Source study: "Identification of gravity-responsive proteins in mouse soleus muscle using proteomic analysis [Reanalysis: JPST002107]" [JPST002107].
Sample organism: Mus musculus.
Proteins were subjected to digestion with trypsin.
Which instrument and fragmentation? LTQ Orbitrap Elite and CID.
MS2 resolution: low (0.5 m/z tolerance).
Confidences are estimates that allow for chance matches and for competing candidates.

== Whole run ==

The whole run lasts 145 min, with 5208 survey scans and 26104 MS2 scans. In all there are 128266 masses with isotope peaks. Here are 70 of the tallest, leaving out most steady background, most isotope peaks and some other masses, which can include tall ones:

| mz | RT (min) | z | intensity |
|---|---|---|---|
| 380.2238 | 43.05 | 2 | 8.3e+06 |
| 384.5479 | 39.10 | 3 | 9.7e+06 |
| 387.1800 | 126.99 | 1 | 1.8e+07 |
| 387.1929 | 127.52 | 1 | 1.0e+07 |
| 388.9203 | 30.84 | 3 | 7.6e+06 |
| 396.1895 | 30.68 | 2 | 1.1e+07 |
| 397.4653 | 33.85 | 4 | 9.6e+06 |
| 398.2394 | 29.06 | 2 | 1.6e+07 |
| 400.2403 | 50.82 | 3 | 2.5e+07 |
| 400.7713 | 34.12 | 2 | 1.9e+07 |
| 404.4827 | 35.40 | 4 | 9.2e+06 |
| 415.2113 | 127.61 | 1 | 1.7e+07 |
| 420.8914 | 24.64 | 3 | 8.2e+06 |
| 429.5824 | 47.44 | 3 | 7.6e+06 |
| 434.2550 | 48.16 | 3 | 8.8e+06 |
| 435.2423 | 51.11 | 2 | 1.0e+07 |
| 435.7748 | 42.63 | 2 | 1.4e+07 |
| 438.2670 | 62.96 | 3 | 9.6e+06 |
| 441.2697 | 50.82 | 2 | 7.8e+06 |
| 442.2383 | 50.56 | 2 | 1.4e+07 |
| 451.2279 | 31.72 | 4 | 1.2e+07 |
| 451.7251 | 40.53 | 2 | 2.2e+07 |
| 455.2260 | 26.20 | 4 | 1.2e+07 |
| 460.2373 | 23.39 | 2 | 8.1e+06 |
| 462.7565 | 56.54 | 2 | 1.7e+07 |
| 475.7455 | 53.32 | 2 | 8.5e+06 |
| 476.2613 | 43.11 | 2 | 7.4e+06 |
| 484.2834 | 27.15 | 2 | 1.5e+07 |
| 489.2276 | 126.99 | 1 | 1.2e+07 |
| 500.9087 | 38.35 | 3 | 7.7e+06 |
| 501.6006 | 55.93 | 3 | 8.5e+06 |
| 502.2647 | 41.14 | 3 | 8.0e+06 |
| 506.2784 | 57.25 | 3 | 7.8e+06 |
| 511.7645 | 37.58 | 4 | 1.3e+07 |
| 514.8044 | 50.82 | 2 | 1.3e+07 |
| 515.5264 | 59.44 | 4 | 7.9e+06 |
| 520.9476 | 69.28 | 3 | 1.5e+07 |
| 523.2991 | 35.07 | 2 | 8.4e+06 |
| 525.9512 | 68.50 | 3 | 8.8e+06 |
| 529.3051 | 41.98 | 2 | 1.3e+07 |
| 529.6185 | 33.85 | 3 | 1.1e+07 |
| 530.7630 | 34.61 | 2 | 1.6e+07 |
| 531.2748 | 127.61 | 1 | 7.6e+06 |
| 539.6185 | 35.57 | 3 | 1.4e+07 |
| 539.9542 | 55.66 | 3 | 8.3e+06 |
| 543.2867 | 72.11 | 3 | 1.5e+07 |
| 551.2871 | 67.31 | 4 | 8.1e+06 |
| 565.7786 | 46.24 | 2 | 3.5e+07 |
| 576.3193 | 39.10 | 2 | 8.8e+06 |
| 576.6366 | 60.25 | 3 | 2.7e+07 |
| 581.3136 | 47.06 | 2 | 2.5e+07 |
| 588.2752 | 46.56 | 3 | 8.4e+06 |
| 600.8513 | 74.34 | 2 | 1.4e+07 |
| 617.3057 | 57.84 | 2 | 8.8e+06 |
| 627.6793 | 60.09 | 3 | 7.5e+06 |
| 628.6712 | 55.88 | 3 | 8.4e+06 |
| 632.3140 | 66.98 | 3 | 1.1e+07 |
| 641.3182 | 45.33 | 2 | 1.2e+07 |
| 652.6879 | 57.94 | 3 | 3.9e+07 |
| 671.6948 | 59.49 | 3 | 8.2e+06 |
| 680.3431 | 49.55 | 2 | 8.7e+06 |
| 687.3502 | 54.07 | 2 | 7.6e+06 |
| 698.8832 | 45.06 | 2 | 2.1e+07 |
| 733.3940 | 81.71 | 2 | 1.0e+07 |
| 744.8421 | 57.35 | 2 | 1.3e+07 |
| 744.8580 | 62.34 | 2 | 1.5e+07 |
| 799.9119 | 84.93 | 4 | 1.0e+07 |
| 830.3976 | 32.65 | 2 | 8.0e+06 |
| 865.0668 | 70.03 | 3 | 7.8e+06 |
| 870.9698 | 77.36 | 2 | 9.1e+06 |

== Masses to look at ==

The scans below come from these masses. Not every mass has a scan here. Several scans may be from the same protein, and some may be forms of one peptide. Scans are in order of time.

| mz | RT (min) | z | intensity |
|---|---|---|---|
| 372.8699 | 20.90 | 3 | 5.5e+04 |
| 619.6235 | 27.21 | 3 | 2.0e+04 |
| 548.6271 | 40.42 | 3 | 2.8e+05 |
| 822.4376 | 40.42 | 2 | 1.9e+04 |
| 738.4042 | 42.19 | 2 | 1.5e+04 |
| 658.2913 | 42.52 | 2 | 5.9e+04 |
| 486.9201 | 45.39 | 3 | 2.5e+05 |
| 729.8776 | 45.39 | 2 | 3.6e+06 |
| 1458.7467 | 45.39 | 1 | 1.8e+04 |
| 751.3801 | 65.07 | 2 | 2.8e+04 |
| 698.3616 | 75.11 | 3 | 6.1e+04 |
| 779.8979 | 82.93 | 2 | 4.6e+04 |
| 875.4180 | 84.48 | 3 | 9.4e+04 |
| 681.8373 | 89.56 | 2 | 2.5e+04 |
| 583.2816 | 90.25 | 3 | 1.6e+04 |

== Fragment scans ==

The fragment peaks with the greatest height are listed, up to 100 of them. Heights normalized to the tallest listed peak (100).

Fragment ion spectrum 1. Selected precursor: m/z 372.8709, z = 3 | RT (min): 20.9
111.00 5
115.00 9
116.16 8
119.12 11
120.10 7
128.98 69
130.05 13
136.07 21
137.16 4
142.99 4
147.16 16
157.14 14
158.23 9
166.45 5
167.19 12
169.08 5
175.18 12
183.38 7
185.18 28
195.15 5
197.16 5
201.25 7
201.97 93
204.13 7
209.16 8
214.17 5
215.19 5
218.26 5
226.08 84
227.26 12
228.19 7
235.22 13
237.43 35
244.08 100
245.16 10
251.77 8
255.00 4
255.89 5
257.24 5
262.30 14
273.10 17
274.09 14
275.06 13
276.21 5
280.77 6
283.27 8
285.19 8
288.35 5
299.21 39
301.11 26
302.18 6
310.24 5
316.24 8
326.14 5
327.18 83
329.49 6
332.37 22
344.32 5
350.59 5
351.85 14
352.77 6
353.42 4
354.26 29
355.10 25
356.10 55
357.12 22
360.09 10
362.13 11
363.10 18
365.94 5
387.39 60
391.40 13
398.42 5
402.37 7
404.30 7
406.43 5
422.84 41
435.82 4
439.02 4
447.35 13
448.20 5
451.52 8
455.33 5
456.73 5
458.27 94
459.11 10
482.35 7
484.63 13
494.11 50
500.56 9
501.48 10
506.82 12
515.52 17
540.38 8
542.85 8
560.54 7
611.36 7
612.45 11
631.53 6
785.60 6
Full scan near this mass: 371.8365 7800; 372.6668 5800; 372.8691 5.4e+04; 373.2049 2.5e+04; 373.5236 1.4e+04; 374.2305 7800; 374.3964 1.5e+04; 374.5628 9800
Assignments: 147.16 y_1, 332.37 y_2, 447.35 y_3, 631.53 y_5, 351.85 y_6++, 387.39 y_7++, 422.84 y_8++, 458.27 y_9++, 515.52 y_10++, 201.97 b_2, 273.10 b_3, 244.08 b_6++, 128.98 y_1-H2O, 316.24 y_5++ or a_4, 448.20 y_3 isotope
Match: SNAAAAALDK(cam)K - low; else SNAAAAALD(cam)KK - very low
The fragments leave the site open.

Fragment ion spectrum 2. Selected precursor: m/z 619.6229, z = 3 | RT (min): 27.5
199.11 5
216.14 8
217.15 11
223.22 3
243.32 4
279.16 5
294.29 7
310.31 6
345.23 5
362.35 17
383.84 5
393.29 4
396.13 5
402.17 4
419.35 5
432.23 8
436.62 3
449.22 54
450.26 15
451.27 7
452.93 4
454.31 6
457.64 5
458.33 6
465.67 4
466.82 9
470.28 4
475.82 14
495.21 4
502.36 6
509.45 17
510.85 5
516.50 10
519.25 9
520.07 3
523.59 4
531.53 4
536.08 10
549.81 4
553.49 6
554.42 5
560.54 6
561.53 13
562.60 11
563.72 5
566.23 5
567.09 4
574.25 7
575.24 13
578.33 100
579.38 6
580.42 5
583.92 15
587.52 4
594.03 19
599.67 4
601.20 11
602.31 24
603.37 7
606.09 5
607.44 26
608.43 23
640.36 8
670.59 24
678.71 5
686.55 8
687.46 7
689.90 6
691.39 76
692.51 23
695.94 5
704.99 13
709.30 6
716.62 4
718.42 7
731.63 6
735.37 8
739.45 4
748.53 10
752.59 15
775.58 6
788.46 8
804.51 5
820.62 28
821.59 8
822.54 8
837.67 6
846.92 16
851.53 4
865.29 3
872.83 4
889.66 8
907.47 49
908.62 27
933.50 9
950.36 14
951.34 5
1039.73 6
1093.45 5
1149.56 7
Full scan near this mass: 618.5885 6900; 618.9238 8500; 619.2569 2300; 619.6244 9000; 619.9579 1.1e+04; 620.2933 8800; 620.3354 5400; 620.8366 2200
Assignments: 362.35 y_3, 449.22 y_4, 578.33 y_5, 691.39 y_6, 907.47 y_8, 454.31 y_8++, 735.37 b_5, 950.36 b_7, 475.82 b_7++, 519.25 b_8++, 583.92 b_9++, 640.36 b_10++, 704.99 b_11++, 748.53 b_12++, 345.23 y_3-NH3, 432.23 y_4-NH3, 509.45 y_9-H2O++, 466.82 b_7-H2O++, 846.92 b_14-H2O++, 575.24 b_9-NH3++ or b_9-H2O++, 450.26 y_4 isotope, 579.38 y_5 isotope, 692.51 y_6 isotope, 908.62 y_8 isotope, 951.34 b_7 isotope
Match: QK(cam)YEESQSELESSQK - very low; else (cam)-QKYEESQSELESSQK - very low; else QKYE(cam)ESQSELESSQK - very low; else QKYEE(cam)SQSELESSQK - very low
The fragments leave the site open.

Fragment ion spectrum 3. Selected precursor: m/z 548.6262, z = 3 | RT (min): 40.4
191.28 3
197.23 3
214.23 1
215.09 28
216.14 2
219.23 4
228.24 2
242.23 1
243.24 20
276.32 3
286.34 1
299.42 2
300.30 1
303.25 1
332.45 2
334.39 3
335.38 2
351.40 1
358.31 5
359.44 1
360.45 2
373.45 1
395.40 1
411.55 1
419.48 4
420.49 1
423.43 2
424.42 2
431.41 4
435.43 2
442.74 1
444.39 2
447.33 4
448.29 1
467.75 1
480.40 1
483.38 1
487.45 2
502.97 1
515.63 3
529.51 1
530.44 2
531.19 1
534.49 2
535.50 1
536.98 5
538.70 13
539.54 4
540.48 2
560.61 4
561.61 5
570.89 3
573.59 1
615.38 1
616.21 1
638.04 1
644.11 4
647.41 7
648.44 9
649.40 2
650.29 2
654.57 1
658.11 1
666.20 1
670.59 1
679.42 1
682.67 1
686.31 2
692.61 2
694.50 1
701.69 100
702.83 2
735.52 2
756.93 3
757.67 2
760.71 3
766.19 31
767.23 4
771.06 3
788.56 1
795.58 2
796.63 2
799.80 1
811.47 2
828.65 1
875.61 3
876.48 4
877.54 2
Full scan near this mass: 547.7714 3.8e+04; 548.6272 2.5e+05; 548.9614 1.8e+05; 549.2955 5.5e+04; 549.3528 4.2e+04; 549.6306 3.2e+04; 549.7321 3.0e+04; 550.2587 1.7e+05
Assignments: 423.43 y_7++, 515.63 y_9++, 644.11 y_11++, 766.19 y_13++, 243.24 b_2, 358.31 b_3, 686.31 b_6, 215.09 a_2, 701.69 y_5 or y_12++, 359.44 b_3 isotope
Match: IEDEQALGSQLQK(cam)K - low; else IEDEQALGSQLQKK(cam) - very low
The fragments leave the site open.

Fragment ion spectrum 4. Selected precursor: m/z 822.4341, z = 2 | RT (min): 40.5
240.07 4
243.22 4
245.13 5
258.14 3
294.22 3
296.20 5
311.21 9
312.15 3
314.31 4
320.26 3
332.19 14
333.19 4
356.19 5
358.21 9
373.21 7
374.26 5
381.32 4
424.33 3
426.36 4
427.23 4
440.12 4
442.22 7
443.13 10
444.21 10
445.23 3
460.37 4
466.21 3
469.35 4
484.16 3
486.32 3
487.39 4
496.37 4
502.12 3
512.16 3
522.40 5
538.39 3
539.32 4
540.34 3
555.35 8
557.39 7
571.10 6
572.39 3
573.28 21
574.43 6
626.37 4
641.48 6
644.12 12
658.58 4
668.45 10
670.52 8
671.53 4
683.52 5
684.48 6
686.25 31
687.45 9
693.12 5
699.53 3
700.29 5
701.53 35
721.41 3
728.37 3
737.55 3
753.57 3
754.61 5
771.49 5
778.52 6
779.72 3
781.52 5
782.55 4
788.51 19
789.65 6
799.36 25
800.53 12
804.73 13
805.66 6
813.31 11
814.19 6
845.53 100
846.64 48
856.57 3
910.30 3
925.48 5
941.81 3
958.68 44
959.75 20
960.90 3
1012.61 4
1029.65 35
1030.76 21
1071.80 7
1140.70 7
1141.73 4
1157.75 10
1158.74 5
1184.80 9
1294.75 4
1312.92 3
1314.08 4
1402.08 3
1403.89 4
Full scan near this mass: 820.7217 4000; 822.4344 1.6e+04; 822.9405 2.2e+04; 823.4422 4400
Assignments: 332.19 y_2, 460.37 y_3, 573.28 y_4, 701.53 y_5, 788.51 y_6, 845.53 y_7, 958.68 y_8, 1029.65 y_9, 1157.75 y_10, 644.12 y_11++, 243.22 b_2, 358.21 b_3, 487.39 b_4, 686.25 b_6, 799.36 b_7, 856.57 b_8, 1184.80 b_11, 314.31 y_2-H2O, 555.35 y_4-H2O, 683.52 y_5-H2O, 684.48 y_5-NH3, 1012.61 y_9-NH3, 1140.70 y_10-NH3, 469.35 b_4-H2O, 668.45 b_6-H2O, 781.52 b_7-H2O, 925.48 b_9-H2O, 1294.75 b_12-H2O, 813.31 prec-H2O++, 574.43 y_4 isotope, 687.45 b_6 isotope, 789.65 y_6 isotope, 800.53 b_7 isotope, 846.64 y_7 isotope, 959.75 y_8 isotope, 1030.76 y_9 isotope, 1141.73 y_10-NH3 isotope, 1158.74 y_10 isotope
Match: IEDEQALGSQLQK(cam)K - moderate; else IEDEQALGSQLQKK(cam) - very low
The fragments leave the site open.

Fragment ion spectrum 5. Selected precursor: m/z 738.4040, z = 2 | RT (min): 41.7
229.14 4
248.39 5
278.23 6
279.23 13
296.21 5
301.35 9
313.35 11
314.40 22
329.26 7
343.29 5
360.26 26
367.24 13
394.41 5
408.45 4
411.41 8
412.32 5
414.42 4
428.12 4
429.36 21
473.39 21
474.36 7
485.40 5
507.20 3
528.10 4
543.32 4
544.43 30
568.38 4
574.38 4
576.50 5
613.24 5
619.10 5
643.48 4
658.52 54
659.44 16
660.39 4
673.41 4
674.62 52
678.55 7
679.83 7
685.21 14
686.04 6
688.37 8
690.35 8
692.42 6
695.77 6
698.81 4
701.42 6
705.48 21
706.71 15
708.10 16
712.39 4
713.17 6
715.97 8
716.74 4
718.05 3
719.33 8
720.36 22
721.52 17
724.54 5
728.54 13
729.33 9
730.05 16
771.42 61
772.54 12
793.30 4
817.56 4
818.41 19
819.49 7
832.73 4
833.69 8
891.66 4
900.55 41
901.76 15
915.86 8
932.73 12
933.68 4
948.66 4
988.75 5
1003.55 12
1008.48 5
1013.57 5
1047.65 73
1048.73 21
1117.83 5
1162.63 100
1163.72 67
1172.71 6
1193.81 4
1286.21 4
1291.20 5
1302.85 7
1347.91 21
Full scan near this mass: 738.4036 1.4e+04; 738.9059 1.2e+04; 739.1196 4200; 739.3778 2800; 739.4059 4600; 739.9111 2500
Assignments: 360.26 y_3, 473.39 y_4, 544.43 y_5, 658.52 y_6, 771.42 y_7, 900.55 y_8, 1047.65 y_9, 1162.63 y_10, 1347.91 y_11, 674.62 y_11++, 314.40 b_2, 429.36 b_3, 576.50 b_4, 705.48 b_5, 818.41 b_6, 932.73 b_7, 1003.55 b_8, 229.14 y_2-NH3, 343.29 y_3-NH3, 296.21 b_2-H2O, 411.41 b_3-H2O, 688.37 b_5-NH3, 474.36 y_4 isotope, 659.44 y_6 isotope, 772.54 y_7 isotope, 819.49 b_6 isotope, 933.68 b_7 isotope, 1048.73 y_9 isotope, 1163.72 y_10 isotope
Match: KK(cam)DFELNALNAR - moderate

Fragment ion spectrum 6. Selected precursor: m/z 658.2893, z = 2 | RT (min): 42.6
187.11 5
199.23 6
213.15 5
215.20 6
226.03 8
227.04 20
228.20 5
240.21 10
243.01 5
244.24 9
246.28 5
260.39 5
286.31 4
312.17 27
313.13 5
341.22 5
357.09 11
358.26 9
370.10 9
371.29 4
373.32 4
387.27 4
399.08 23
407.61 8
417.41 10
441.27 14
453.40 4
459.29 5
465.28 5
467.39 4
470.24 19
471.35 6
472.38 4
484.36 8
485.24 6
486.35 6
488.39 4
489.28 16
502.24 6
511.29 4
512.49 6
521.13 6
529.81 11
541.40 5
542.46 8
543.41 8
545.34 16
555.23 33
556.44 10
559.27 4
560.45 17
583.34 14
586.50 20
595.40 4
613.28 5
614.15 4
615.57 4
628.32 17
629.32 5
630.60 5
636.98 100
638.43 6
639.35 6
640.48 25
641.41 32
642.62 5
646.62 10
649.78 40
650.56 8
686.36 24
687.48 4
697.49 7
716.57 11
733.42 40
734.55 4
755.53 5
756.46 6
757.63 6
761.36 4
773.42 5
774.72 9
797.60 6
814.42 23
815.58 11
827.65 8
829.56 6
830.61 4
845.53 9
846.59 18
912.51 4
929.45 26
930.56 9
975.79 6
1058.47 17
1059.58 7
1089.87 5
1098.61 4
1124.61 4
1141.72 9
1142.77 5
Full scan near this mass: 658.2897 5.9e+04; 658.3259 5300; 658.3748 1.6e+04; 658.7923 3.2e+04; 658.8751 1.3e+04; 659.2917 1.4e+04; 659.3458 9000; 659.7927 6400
Assignments: 312.17 y_2, 441.27 y_3, 555.23 y_4, 686.36 y_5, 814.42 y_6, 929.45 y_7, 465.28 y_7++, 1058.47 y_8, 529.81 y_8++, 586.50 y_9++, 387.27 b_3, 502.24 b_4, 761.36 b_6, 240.21 b_2-H2O, 613.28 b_5-NH3, 649.78 prec-H2O++, 687.48 y_5 isotope, 815.58 y_6 isotope, 930.56 y_7 isotope, 1059.58 y_8 isotope
Match: (carb)-TLEDQMNEHR - high

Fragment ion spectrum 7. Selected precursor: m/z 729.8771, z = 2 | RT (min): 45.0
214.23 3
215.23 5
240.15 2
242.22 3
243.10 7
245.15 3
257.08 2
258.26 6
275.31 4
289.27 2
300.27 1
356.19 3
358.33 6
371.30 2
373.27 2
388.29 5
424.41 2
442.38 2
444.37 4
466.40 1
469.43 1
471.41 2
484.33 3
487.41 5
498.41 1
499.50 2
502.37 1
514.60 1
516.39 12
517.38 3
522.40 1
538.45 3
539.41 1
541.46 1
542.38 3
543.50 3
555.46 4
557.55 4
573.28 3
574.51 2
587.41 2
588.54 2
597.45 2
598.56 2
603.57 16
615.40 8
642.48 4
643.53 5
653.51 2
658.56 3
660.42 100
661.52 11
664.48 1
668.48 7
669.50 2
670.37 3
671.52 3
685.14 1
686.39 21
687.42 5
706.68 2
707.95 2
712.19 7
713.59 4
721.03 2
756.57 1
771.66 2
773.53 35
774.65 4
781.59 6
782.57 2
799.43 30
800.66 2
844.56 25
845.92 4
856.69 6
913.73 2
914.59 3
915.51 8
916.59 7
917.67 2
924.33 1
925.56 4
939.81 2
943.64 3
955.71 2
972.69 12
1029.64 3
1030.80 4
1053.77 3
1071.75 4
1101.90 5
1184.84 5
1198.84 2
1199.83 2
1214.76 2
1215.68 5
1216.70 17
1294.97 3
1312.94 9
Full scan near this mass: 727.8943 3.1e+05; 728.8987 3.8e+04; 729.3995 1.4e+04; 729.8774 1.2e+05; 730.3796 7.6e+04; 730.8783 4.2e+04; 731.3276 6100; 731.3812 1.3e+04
Assignments: 275.31 y_2, 388.29 y_3, 516.39 y_4, 603.57 y_5, 660.42 y_6, 773.53 y_7, 844.56 y_8, 972.69 y_9, 1216.70 y_11, 243.10 b_2, 358.33 b_3, 487.41 b_4, 615.40 b_5, 686.39 b_6, 799.43 b_7, 856.69 b_8, 943.64 b_9, 1071.75 b_10, 1184.84 b_11, 1312.94 b_12, 258.26 y_2-NH3, 371.30 y_3-NH3, 642.48 y_6-H2O, 668.48 b_6-H2O, 781.59 b_7-H2O, 925.56 b_9-H2O, 215.23 a_2, 587.41 a_5, 915.51 a_9, 517.38 y_4 isotope, 661.52 y_6 isotope, 687.42 b_6 isotope, 774.65 y_7 isotope
Match: IEDEQALGSQLQK - very high

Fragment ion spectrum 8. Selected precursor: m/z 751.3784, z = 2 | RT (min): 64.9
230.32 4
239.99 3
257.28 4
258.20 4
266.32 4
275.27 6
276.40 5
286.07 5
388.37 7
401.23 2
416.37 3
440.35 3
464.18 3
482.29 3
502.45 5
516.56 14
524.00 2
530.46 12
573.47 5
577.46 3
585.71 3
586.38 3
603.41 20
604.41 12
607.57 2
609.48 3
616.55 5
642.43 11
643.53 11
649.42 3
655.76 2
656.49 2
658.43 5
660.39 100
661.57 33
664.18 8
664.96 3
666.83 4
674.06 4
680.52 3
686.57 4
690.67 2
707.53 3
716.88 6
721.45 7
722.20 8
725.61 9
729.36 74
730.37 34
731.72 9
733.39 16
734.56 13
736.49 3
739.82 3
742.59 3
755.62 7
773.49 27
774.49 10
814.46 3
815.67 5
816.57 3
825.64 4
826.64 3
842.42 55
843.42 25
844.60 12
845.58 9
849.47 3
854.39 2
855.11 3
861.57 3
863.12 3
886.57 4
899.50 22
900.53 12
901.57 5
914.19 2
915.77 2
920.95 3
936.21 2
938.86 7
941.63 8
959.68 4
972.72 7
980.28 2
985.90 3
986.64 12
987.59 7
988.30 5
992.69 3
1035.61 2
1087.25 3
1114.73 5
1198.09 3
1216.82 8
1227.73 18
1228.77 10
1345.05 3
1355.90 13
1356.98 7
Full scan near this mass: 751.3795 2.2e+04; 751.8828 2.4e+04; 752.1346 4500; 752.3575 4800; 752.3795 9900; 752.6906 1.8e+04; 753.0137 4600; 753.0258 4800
Compared with scan 7, this peptide measures about 43.00 Da heavier. Shared peaks include that scan's y_2, y_3, y_4, y_5, y_6, y_7, y_9 and y_11. Moved by the same mass: scan 7's b_3 to 401.23, b_4 to 530.46, b_5 to 658.43, b_6 to 729.36, b_7 to 842.42.
Assignments: 275.27 y_2, 388.37 y_3, 516.56 y_4, 603.41 y_5, 660.39 y_6, 773.49 y_7, 972.72 y_9, 1216.82 y_11, 401.23 b_3, 530.46 b_4, 658.43 b_5, 729.36 b_6, 842.42 b_7, 899.50 b_8, 986.64 b_9, 1114.73 b_10, 1227.73 b_11, 1355.90 b_12, 257.28 y_2-H2O, 586.38 y_5-NH3, 642.43 y_6-H2O, 755.62 y_7-H2O, 661.57 y_6 isotope, 730.37 b_6 isotope, 774.49 y_7 isotope, 843.42 b_7 isotope, 900.53 b_8 isotope, 987.59 b_9 isotope, 1228.77 b_11 isotope, 1356.98 b_12 isotope
Match: (carb)-IEDEQALGSQLQK - high

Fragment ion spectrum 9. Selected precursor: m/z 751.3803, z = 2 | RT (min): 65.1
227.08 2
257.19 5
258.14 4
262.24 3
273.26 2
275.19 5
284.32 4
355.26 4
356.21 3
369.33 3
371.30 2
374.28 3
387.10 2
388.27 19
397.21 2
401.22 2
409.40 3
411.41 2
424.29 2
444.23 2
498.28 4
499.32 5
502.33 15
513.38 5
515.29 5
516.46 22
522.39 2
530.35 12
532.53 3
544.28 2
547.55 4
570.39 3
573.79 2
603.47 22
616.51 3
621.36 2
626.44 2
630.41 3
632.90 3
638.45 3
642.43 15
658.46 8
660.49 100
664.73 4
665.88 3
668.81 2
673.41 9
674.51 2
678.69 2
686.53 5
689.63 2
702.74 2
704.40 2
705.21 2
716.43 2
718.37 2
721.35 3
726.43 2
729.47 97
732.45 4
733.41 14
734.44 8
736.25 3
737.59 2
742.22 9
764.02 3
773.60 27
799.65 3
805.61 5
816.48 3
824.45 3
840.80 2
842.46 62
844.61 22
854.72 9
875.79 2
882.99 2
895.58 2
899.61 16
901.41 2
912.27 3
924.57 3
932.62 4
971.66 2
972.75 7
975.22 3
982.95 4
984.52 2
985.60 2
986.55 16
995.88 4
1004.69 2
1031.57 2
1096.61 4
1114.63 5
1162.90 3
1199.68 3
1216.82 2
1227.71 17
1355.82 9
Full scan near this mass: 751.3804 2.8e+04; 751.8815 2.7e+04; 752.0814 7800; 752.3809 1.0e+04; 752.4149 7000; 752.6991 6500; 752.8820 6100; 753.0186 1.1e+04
The same precursor as scan 8 and at about the same time. Recurring here: scan 8's b_12, y_3, y_4, y_5, y_6, y_7, y_9 and y_11.
Assignments: 388.27 y_3, 516.46 y_4, 603.47 y_5, 660.49 y_6, 773.60 y_7, 844.61 y_8, 972.75 y_9, 1216.82 y_11, 673.41 y_12++, 401.22 b_3, 530.35 b_4, 658.46 b_5, 729.47 b_6, 842.46 b_7, 899.61 b_8, 986.55 b_9, 1114.63 b_10, 1227.71 b_11, 1355.82 b_12, 642.43 y_6-H2O, 824.45 b_7-H2O, 1096.61 b_10-H2O, 502.33 a_4, 630.41 a_5
Match: (carb)-IEDEQALGSQLQK - high

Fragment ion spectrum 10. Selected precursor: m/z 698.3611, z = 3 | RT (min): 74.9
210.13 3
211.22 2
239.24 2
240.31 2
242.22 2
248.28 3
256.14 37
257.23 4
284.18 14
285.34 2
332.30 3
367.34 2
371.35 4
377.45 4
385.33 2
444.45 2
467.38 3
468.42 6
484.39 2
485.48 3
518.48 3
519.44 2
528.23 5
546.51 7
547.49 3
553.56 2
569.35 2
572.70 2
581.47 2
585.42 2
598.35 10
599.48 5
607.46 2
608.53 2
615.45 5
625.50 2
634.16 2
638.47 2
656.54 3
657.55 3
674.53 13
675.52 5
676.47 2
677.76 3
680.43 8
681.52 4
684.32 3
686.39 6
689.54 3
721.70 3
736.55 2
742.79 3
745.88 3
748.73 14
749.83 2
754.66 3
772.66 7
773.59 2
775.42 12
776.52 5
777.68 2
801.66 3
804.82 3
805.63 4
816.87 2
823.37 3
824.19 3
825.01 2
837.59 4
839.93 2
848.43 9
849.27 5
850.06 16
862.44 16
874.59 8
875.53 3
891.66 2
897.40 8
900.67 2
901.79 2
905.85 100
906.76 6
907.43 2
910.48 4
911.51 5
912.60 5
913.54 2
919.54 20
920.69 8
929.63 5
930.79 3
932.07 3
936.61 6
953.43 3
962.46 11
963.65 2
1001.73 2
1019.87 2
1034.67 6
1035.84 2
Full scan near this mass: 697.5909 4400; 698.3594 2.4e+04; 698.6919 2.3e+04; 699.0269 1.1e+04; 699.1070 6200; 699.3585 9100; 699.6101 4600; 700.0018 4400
Assignments: 332.30 y_3, 615.45 y_6, 686.39 y_7, 748.73 y_15++, 905.85 y_18++, 962.46 y_19++, 284.18 b_2, 371.35 b_3, 256.14 a_2, 598.35 b_5 or y_6-NH3
Match: (cam)-LLSNLFANYAGADAPADKGK - moderate

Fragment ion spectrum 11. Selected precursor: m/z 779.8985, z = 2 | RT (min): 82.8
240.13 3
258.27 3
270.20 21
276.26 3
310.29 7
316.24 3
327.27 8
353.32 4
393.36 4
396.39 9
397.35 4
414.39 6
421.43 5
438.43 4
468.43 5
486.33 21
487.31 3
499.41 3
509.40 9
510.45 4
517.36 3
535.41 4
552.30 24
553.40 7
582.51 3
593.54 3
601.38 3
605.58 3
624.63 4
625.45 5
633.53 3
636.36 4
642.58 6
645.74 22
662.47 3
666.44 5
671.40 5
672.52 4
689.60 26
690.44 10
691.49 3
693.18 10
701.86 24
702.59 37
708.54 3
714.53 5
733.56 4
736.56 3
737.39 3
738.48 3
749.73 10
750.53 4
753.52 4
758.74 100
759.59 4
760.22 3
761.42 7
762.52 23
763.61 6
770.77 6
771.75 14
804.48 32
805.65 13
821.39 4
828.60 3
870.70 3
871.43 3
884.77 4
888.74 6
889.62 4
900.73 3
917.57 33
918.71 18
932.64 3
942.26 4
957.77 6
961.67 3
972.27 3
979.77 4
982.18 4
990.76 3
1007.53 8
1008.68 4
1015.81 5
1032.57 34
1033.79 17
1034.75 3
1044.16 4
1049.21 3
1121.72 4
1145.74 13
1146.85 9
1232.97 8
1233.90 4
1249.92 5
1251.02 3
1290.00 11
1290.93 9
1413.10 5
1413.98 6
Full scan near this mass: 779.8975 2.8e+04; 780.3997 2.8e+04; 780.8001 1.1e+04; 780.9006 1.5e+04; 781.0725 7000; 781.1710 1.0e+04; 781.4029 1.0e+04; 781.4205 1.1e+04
Assignments: 310.29 y_2, 438.43 y_3, 552.30 y_4, 689.60 y_5, 804.48 y_6, 917.57 y_7, 1032.57 y_8, 1145.74 y_9, 1290.00 y_11, 645.74 y_11++, 701.86 y_12++, 270.20 b_2, 327.27 b_3, 414.39 b_4, 642.58 b_6, 870.70 b_8, 1007.53 b_9, 1121.72 b_10, 1249.92 b_11, 535.41 y_4-NH3, 671.40 y_5-H2O, 693.18 y_12-H2O++, 396.39 b_4-H2O, 509.40 b_5-H2O, 499.41 a_5, 397.35 b_4-H2O isotope, 553.40 y_4 isotope, 690.44 y_5 isotope, 805.65 y_6 isotope, 918.71 y_7 isotope, 1008.68 b_9 isotope, 1146.85 y_9 isotope, 1251.02 b_11 isotope, 1290.93 y_11 isotope
Match: (carb)-LLGSLDIDHNQYK - high

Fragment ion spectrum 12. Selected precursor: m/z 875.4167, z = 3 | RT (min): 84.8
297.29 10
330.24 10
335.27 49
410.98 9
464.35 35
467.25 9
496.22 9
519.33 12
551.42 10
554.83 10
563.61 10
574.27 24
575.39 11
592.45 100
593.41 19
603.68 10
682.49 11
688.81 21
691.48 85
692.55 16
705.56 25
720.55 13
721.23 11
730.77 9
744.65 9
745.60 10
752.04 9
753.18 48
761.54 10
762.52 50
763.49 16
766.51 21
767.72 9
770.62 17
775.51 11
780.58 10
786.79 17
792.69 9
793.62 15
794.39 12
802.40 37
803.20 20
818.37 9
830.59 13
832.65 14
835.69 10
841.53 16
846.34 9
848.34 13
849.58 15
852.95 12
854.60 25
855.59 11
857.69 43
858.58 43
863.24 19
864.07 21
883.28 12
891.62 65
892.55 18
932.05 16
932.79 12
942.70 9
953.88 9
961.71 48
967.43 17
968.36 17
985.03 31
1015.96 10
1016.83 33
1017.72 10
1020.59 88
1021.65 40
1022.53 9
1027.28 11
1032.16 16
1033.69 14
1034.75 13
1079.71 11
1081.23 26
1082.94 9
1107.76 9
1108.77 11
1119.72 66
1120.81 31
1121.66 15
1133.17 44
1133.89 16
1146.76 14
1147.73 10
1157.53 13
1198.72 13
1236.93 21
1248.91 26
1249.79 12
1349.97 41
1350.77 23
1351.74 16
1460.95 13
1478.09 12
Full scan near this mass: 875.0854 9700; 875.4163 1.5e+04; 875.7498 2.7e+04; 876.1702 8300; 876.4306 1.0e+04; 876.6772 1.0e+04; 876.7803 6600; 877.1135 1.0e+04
Assignments: 335.27 y_2, 464.35 y_3, 592.45 y_4, 691.48 y_5, 762.52 y_6, 891.62 y_7, 1020.59 y_8, 1119.72 y_9, 1349.97 y_11, 1248.91 y_21++, 705.56 b_6, 932.05 b_16++, 1081.23 b_19++, 593.41 y_4 isotope, 692.55 y_5 isotope, 763.49 y_6 isotope, 892.55 y_7 isotope, 1021.65 y_8 isotope, 1120.81 y_9 isotope
Match: KKM(ox)DADLSQ(deam)LQTEVEEAVQEC(cam)R - low; else KKM(ox)DADLSQLQ(deam)TEVEEAVQEC(cam)R - very low; else KKM(ox)DADLSQLQTEVEEAVQEC(cam)R with an M+1 precursor - very low

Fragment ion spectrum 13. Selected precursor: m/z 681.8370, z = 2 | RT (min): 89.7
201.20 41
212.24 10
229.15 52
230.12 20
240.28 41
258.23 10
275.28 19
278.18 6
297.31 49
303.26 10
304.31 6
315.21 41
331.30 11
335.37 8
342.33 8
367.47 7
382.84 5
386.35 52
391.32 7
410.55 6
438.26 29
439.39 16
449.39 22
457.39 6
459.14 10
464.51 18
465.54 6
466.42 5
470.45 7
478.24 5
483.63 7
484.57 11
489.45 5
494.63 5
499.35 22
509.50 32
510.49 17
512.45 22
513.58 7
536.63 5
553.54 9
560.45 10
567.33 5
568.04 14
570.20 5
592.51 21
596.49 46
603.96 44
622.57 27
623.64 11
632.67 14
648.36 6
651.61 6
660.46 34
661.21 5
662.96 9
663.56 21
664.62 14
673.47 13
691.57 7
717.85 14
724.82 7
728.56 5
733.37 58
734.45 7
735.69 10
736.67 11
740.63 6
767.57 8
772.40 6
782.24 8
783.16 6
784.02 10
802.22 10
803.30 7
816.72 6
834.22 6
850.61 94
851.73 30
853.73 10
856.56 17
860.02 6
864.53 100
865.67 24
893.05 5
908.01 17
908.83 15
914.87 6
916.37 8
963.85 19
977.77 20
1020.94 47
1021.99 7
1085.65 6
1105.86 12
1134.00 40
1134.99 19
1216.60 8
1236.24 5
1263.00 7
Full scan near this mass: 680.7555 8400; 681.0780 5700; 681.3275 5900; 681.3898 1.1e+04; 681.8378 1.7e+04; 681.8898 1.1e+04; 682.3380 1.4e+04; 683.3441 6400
Assignments: 278.18 y_2, 449.39 y_4, 596.49 y_5, 733.37 y_6, 367.47 y_6++, 864.53 y_7, 977.77 y_8, 489.45 y_8++, 1105.86 y_10, 553.54 y_10++, 603.96 y_11++, 258.23 b_2, 315.21 b_3, 386.35 b_4, 499.35 b_5, 767.57 b_7, 1085.65 b_10, 1216.60 b_11, 240.28 b_2-H2O, 297.31 b_3-H2O, 734.45 y_6 isotope, 865.67 y_7 isotope
Match: (carb)-LTGAIMHFGNMK - high

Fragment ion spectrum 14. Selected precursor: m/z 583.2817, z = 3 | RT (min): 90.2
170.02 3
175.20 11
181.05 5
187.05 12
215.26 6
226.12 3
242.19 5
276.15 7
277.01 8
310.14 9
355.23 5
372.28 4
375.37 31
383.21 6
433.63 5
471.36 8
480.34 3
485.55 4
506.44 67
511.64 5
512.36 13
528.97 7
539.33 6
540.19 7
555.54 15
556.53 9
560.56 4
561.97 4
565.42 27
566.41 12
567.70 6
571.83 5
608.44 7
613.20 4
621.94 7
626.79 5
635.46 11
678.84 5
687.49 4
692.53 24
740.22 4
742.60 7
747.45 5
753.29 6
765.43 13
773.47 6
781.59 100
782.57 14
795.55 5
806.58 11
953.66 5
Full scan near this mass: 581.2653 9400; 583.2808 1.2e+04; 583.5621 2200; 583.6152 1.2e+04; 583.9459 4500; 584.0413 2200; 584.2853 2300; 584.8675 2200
Assignments: 175.20 y_1, 276.15 y_2, 375.37 y_3, 506.44 y_4, 692.53 y_5, 806.58 y_6, 953.66 y_7, 635.46 y_9++, 781.59 y_11++, 187.05 b_2, 795.55 b_6, 528.97 b_8++, 621.94 b_9++, 687.49 b_10++
Match: SVYEK(cam)MFNWMVTR - low; else SVYEKM(cam)FNWMVTR - very low
The fragments leave the site open.

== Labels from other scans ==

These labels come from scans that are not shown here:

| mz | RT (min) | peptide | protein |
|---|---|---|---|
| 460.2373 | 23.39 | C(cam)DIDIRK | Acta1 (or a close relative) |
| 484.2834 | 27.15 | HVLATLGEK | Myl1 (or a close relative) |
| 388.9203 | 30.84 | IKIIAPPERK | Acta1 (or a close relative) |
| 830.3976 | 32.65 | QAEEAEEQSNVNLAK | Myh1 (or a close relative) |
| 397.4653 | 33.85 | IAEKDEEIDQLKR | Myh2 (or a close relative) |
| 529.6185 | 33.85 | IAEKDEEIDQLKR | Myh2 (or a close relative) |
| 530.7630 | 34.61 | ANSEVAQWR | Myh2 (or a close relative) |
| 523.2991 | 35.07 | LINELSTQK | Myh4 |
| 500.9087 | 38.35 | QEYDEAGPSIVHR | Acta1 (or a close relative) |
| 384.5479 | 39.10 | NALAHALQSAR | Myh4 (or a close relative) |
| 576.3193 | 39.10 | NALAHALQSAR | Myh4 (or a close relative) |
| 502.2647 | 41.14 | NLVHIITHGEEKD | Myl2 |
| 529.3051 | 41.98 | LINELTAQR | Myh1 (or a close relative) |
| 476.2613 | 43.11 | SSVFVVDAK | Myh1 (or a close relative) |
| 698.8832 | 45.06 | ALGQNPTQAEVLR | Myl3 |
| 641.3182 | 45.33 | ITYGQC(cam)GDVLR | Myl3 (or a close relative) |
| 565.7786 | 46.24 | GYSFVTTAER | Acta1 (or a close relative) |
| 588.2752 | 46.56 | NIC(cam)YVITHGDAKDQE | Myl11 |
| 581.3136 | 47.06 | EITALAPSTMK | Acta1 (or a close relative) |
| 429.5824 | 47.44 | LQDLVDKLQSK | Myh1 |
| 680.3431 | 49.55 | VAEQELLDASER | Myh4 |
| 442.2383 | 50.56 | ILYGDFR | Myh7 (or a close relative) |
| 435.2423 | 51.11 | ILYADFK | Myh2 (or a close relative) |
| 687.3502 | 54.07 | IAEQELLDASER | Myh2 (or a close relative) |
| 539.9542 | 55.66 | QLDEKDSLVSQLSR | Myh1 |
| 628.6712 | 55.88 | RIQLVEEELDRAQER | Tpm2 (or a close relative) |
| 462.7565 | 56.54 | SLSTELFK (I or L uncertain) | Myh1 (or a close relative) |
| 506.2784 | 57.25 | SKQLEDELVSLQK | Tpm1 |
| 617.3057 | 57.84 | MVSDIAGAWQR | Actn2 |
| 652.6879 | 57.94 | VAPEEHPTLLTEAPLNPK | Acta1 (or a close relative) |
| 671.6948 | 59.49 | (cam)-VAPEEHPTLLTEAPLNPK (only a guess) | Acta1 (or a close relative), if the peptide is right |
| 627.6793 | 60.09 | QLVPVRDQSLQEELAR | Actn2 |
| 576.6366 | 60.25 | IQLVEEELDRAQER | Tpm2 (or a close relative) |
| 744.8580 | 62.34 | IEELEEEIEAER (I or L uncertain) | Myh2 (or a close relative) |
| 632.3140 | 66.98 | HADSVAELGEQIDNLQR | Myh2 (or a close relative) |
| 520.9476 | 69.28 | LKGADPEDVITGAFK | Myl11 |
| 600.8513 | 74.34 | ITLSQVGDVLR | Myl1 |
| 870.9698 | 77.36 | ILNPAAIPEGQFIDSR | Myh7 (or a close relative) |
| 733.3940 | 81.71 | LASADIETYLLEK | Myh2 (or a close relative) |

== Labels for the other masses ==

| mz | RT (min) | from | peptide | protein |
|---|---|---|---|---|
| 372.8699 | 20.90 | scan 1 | SNAAAAALDK(cam)K (only a guess) | Myh7 (or a close relative), if the peptide is right |
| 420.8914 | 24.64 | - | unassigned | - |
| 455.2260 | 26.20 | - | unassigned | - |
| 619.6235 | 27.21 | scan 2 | QK(cam)YEESQSELESSQK (only a guess) | Myh7 (or a close relative), if the peptide is right |
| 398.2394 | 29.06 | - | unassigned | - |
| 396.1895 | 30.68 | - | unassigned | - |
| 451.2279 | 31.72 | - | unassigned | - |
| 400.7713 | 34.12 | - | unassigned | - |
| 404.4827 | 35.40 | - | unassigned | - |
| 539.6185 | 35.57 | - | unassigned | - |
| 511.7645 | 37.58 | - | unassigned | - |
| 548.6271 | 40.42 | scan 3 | IEDEQALGSQLQK(cam)K (uncertain) | Myh7, if the peptide is right |
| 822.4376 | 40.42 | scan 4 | IEDEQALGSQLQK(cam)K (uncertain) | Myh7, if the peptide is right |
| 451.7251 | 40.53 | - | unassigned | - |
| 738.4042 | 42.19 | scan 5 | KK(cam)DFELNALNAR (uncertain) | Myh7, if the peptide is right |
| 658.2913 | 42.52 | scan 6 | (carb)-TLEDQMNEHR | Myh7 |
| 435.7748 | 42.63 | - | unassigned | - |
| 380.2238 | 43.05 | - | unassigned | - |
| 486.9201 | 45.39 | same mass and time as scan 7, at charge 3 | IEDEQALGSQLQK | Myh7 |
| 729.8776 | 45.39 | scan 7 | IEDEQALGSQLQK | Myh7 |
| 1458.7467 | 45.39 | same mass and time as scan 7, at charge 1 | IEDEQALGSQLQK | Myh7 |
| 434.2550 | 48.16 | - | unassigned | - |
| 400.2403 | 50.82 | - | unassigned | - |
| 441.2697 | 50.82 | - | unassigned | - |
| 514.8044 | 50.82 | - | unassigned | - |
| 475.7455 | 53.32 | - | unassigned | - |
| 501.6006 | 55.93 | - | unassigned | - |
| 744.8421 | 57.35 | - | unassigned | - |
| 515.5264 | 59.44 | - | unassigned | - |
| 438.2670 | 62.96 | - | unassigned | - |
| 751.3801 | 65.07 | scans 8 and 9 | (carb)-IEDEQALGSQLQK | Myh7 |
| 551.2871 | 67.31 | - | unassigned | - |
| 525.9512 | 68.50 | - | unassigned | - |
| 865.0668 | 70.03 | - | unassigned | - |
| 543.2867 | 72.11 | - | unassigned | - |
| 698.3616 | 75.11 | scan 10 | (cam)-LLSNLFANYAGADAPADKGK (uncertain) | Myh7, if the peptide is right |
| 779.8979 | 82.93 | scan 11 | (carb)-LLGSLDIDHNQYK | Myh7 (or a close relative) |
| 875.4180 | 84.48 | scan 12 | KKM(ox)DADLSQ(deam)LQTEVEEAVQEC(cam)R (modification uncertain) | Myh7 |
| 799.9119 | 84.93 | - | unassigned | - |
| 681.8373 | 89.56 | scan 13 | (carb)-LTGAIMHFGNMK | Myh7 |
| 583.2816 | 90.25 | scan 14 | SVYEK(cam)MFNWMVTR (uncertain) | Myh7 (or a close relative), if the peptide is right |
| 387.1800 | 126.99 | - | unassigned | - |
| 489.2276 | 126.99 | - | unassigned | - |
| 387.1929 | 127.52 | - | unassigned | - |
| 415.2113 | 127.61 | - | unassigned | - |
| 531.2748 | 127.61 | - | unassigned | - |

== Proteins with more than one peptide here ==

- Scans 6, 7, 8, 9, 11, 12 and 13: 5 peptides of Myosin-7 (Myh7, Q91Z83). These scans cover residues 352-363, 745-757, 1094-1106, 1251-1260 and 1728-1749 of its 1935 residues. 1 of the peptides could also come from a close relative. Scans 1, 2, 3, 4, 5, 10 and 14 may belong here too.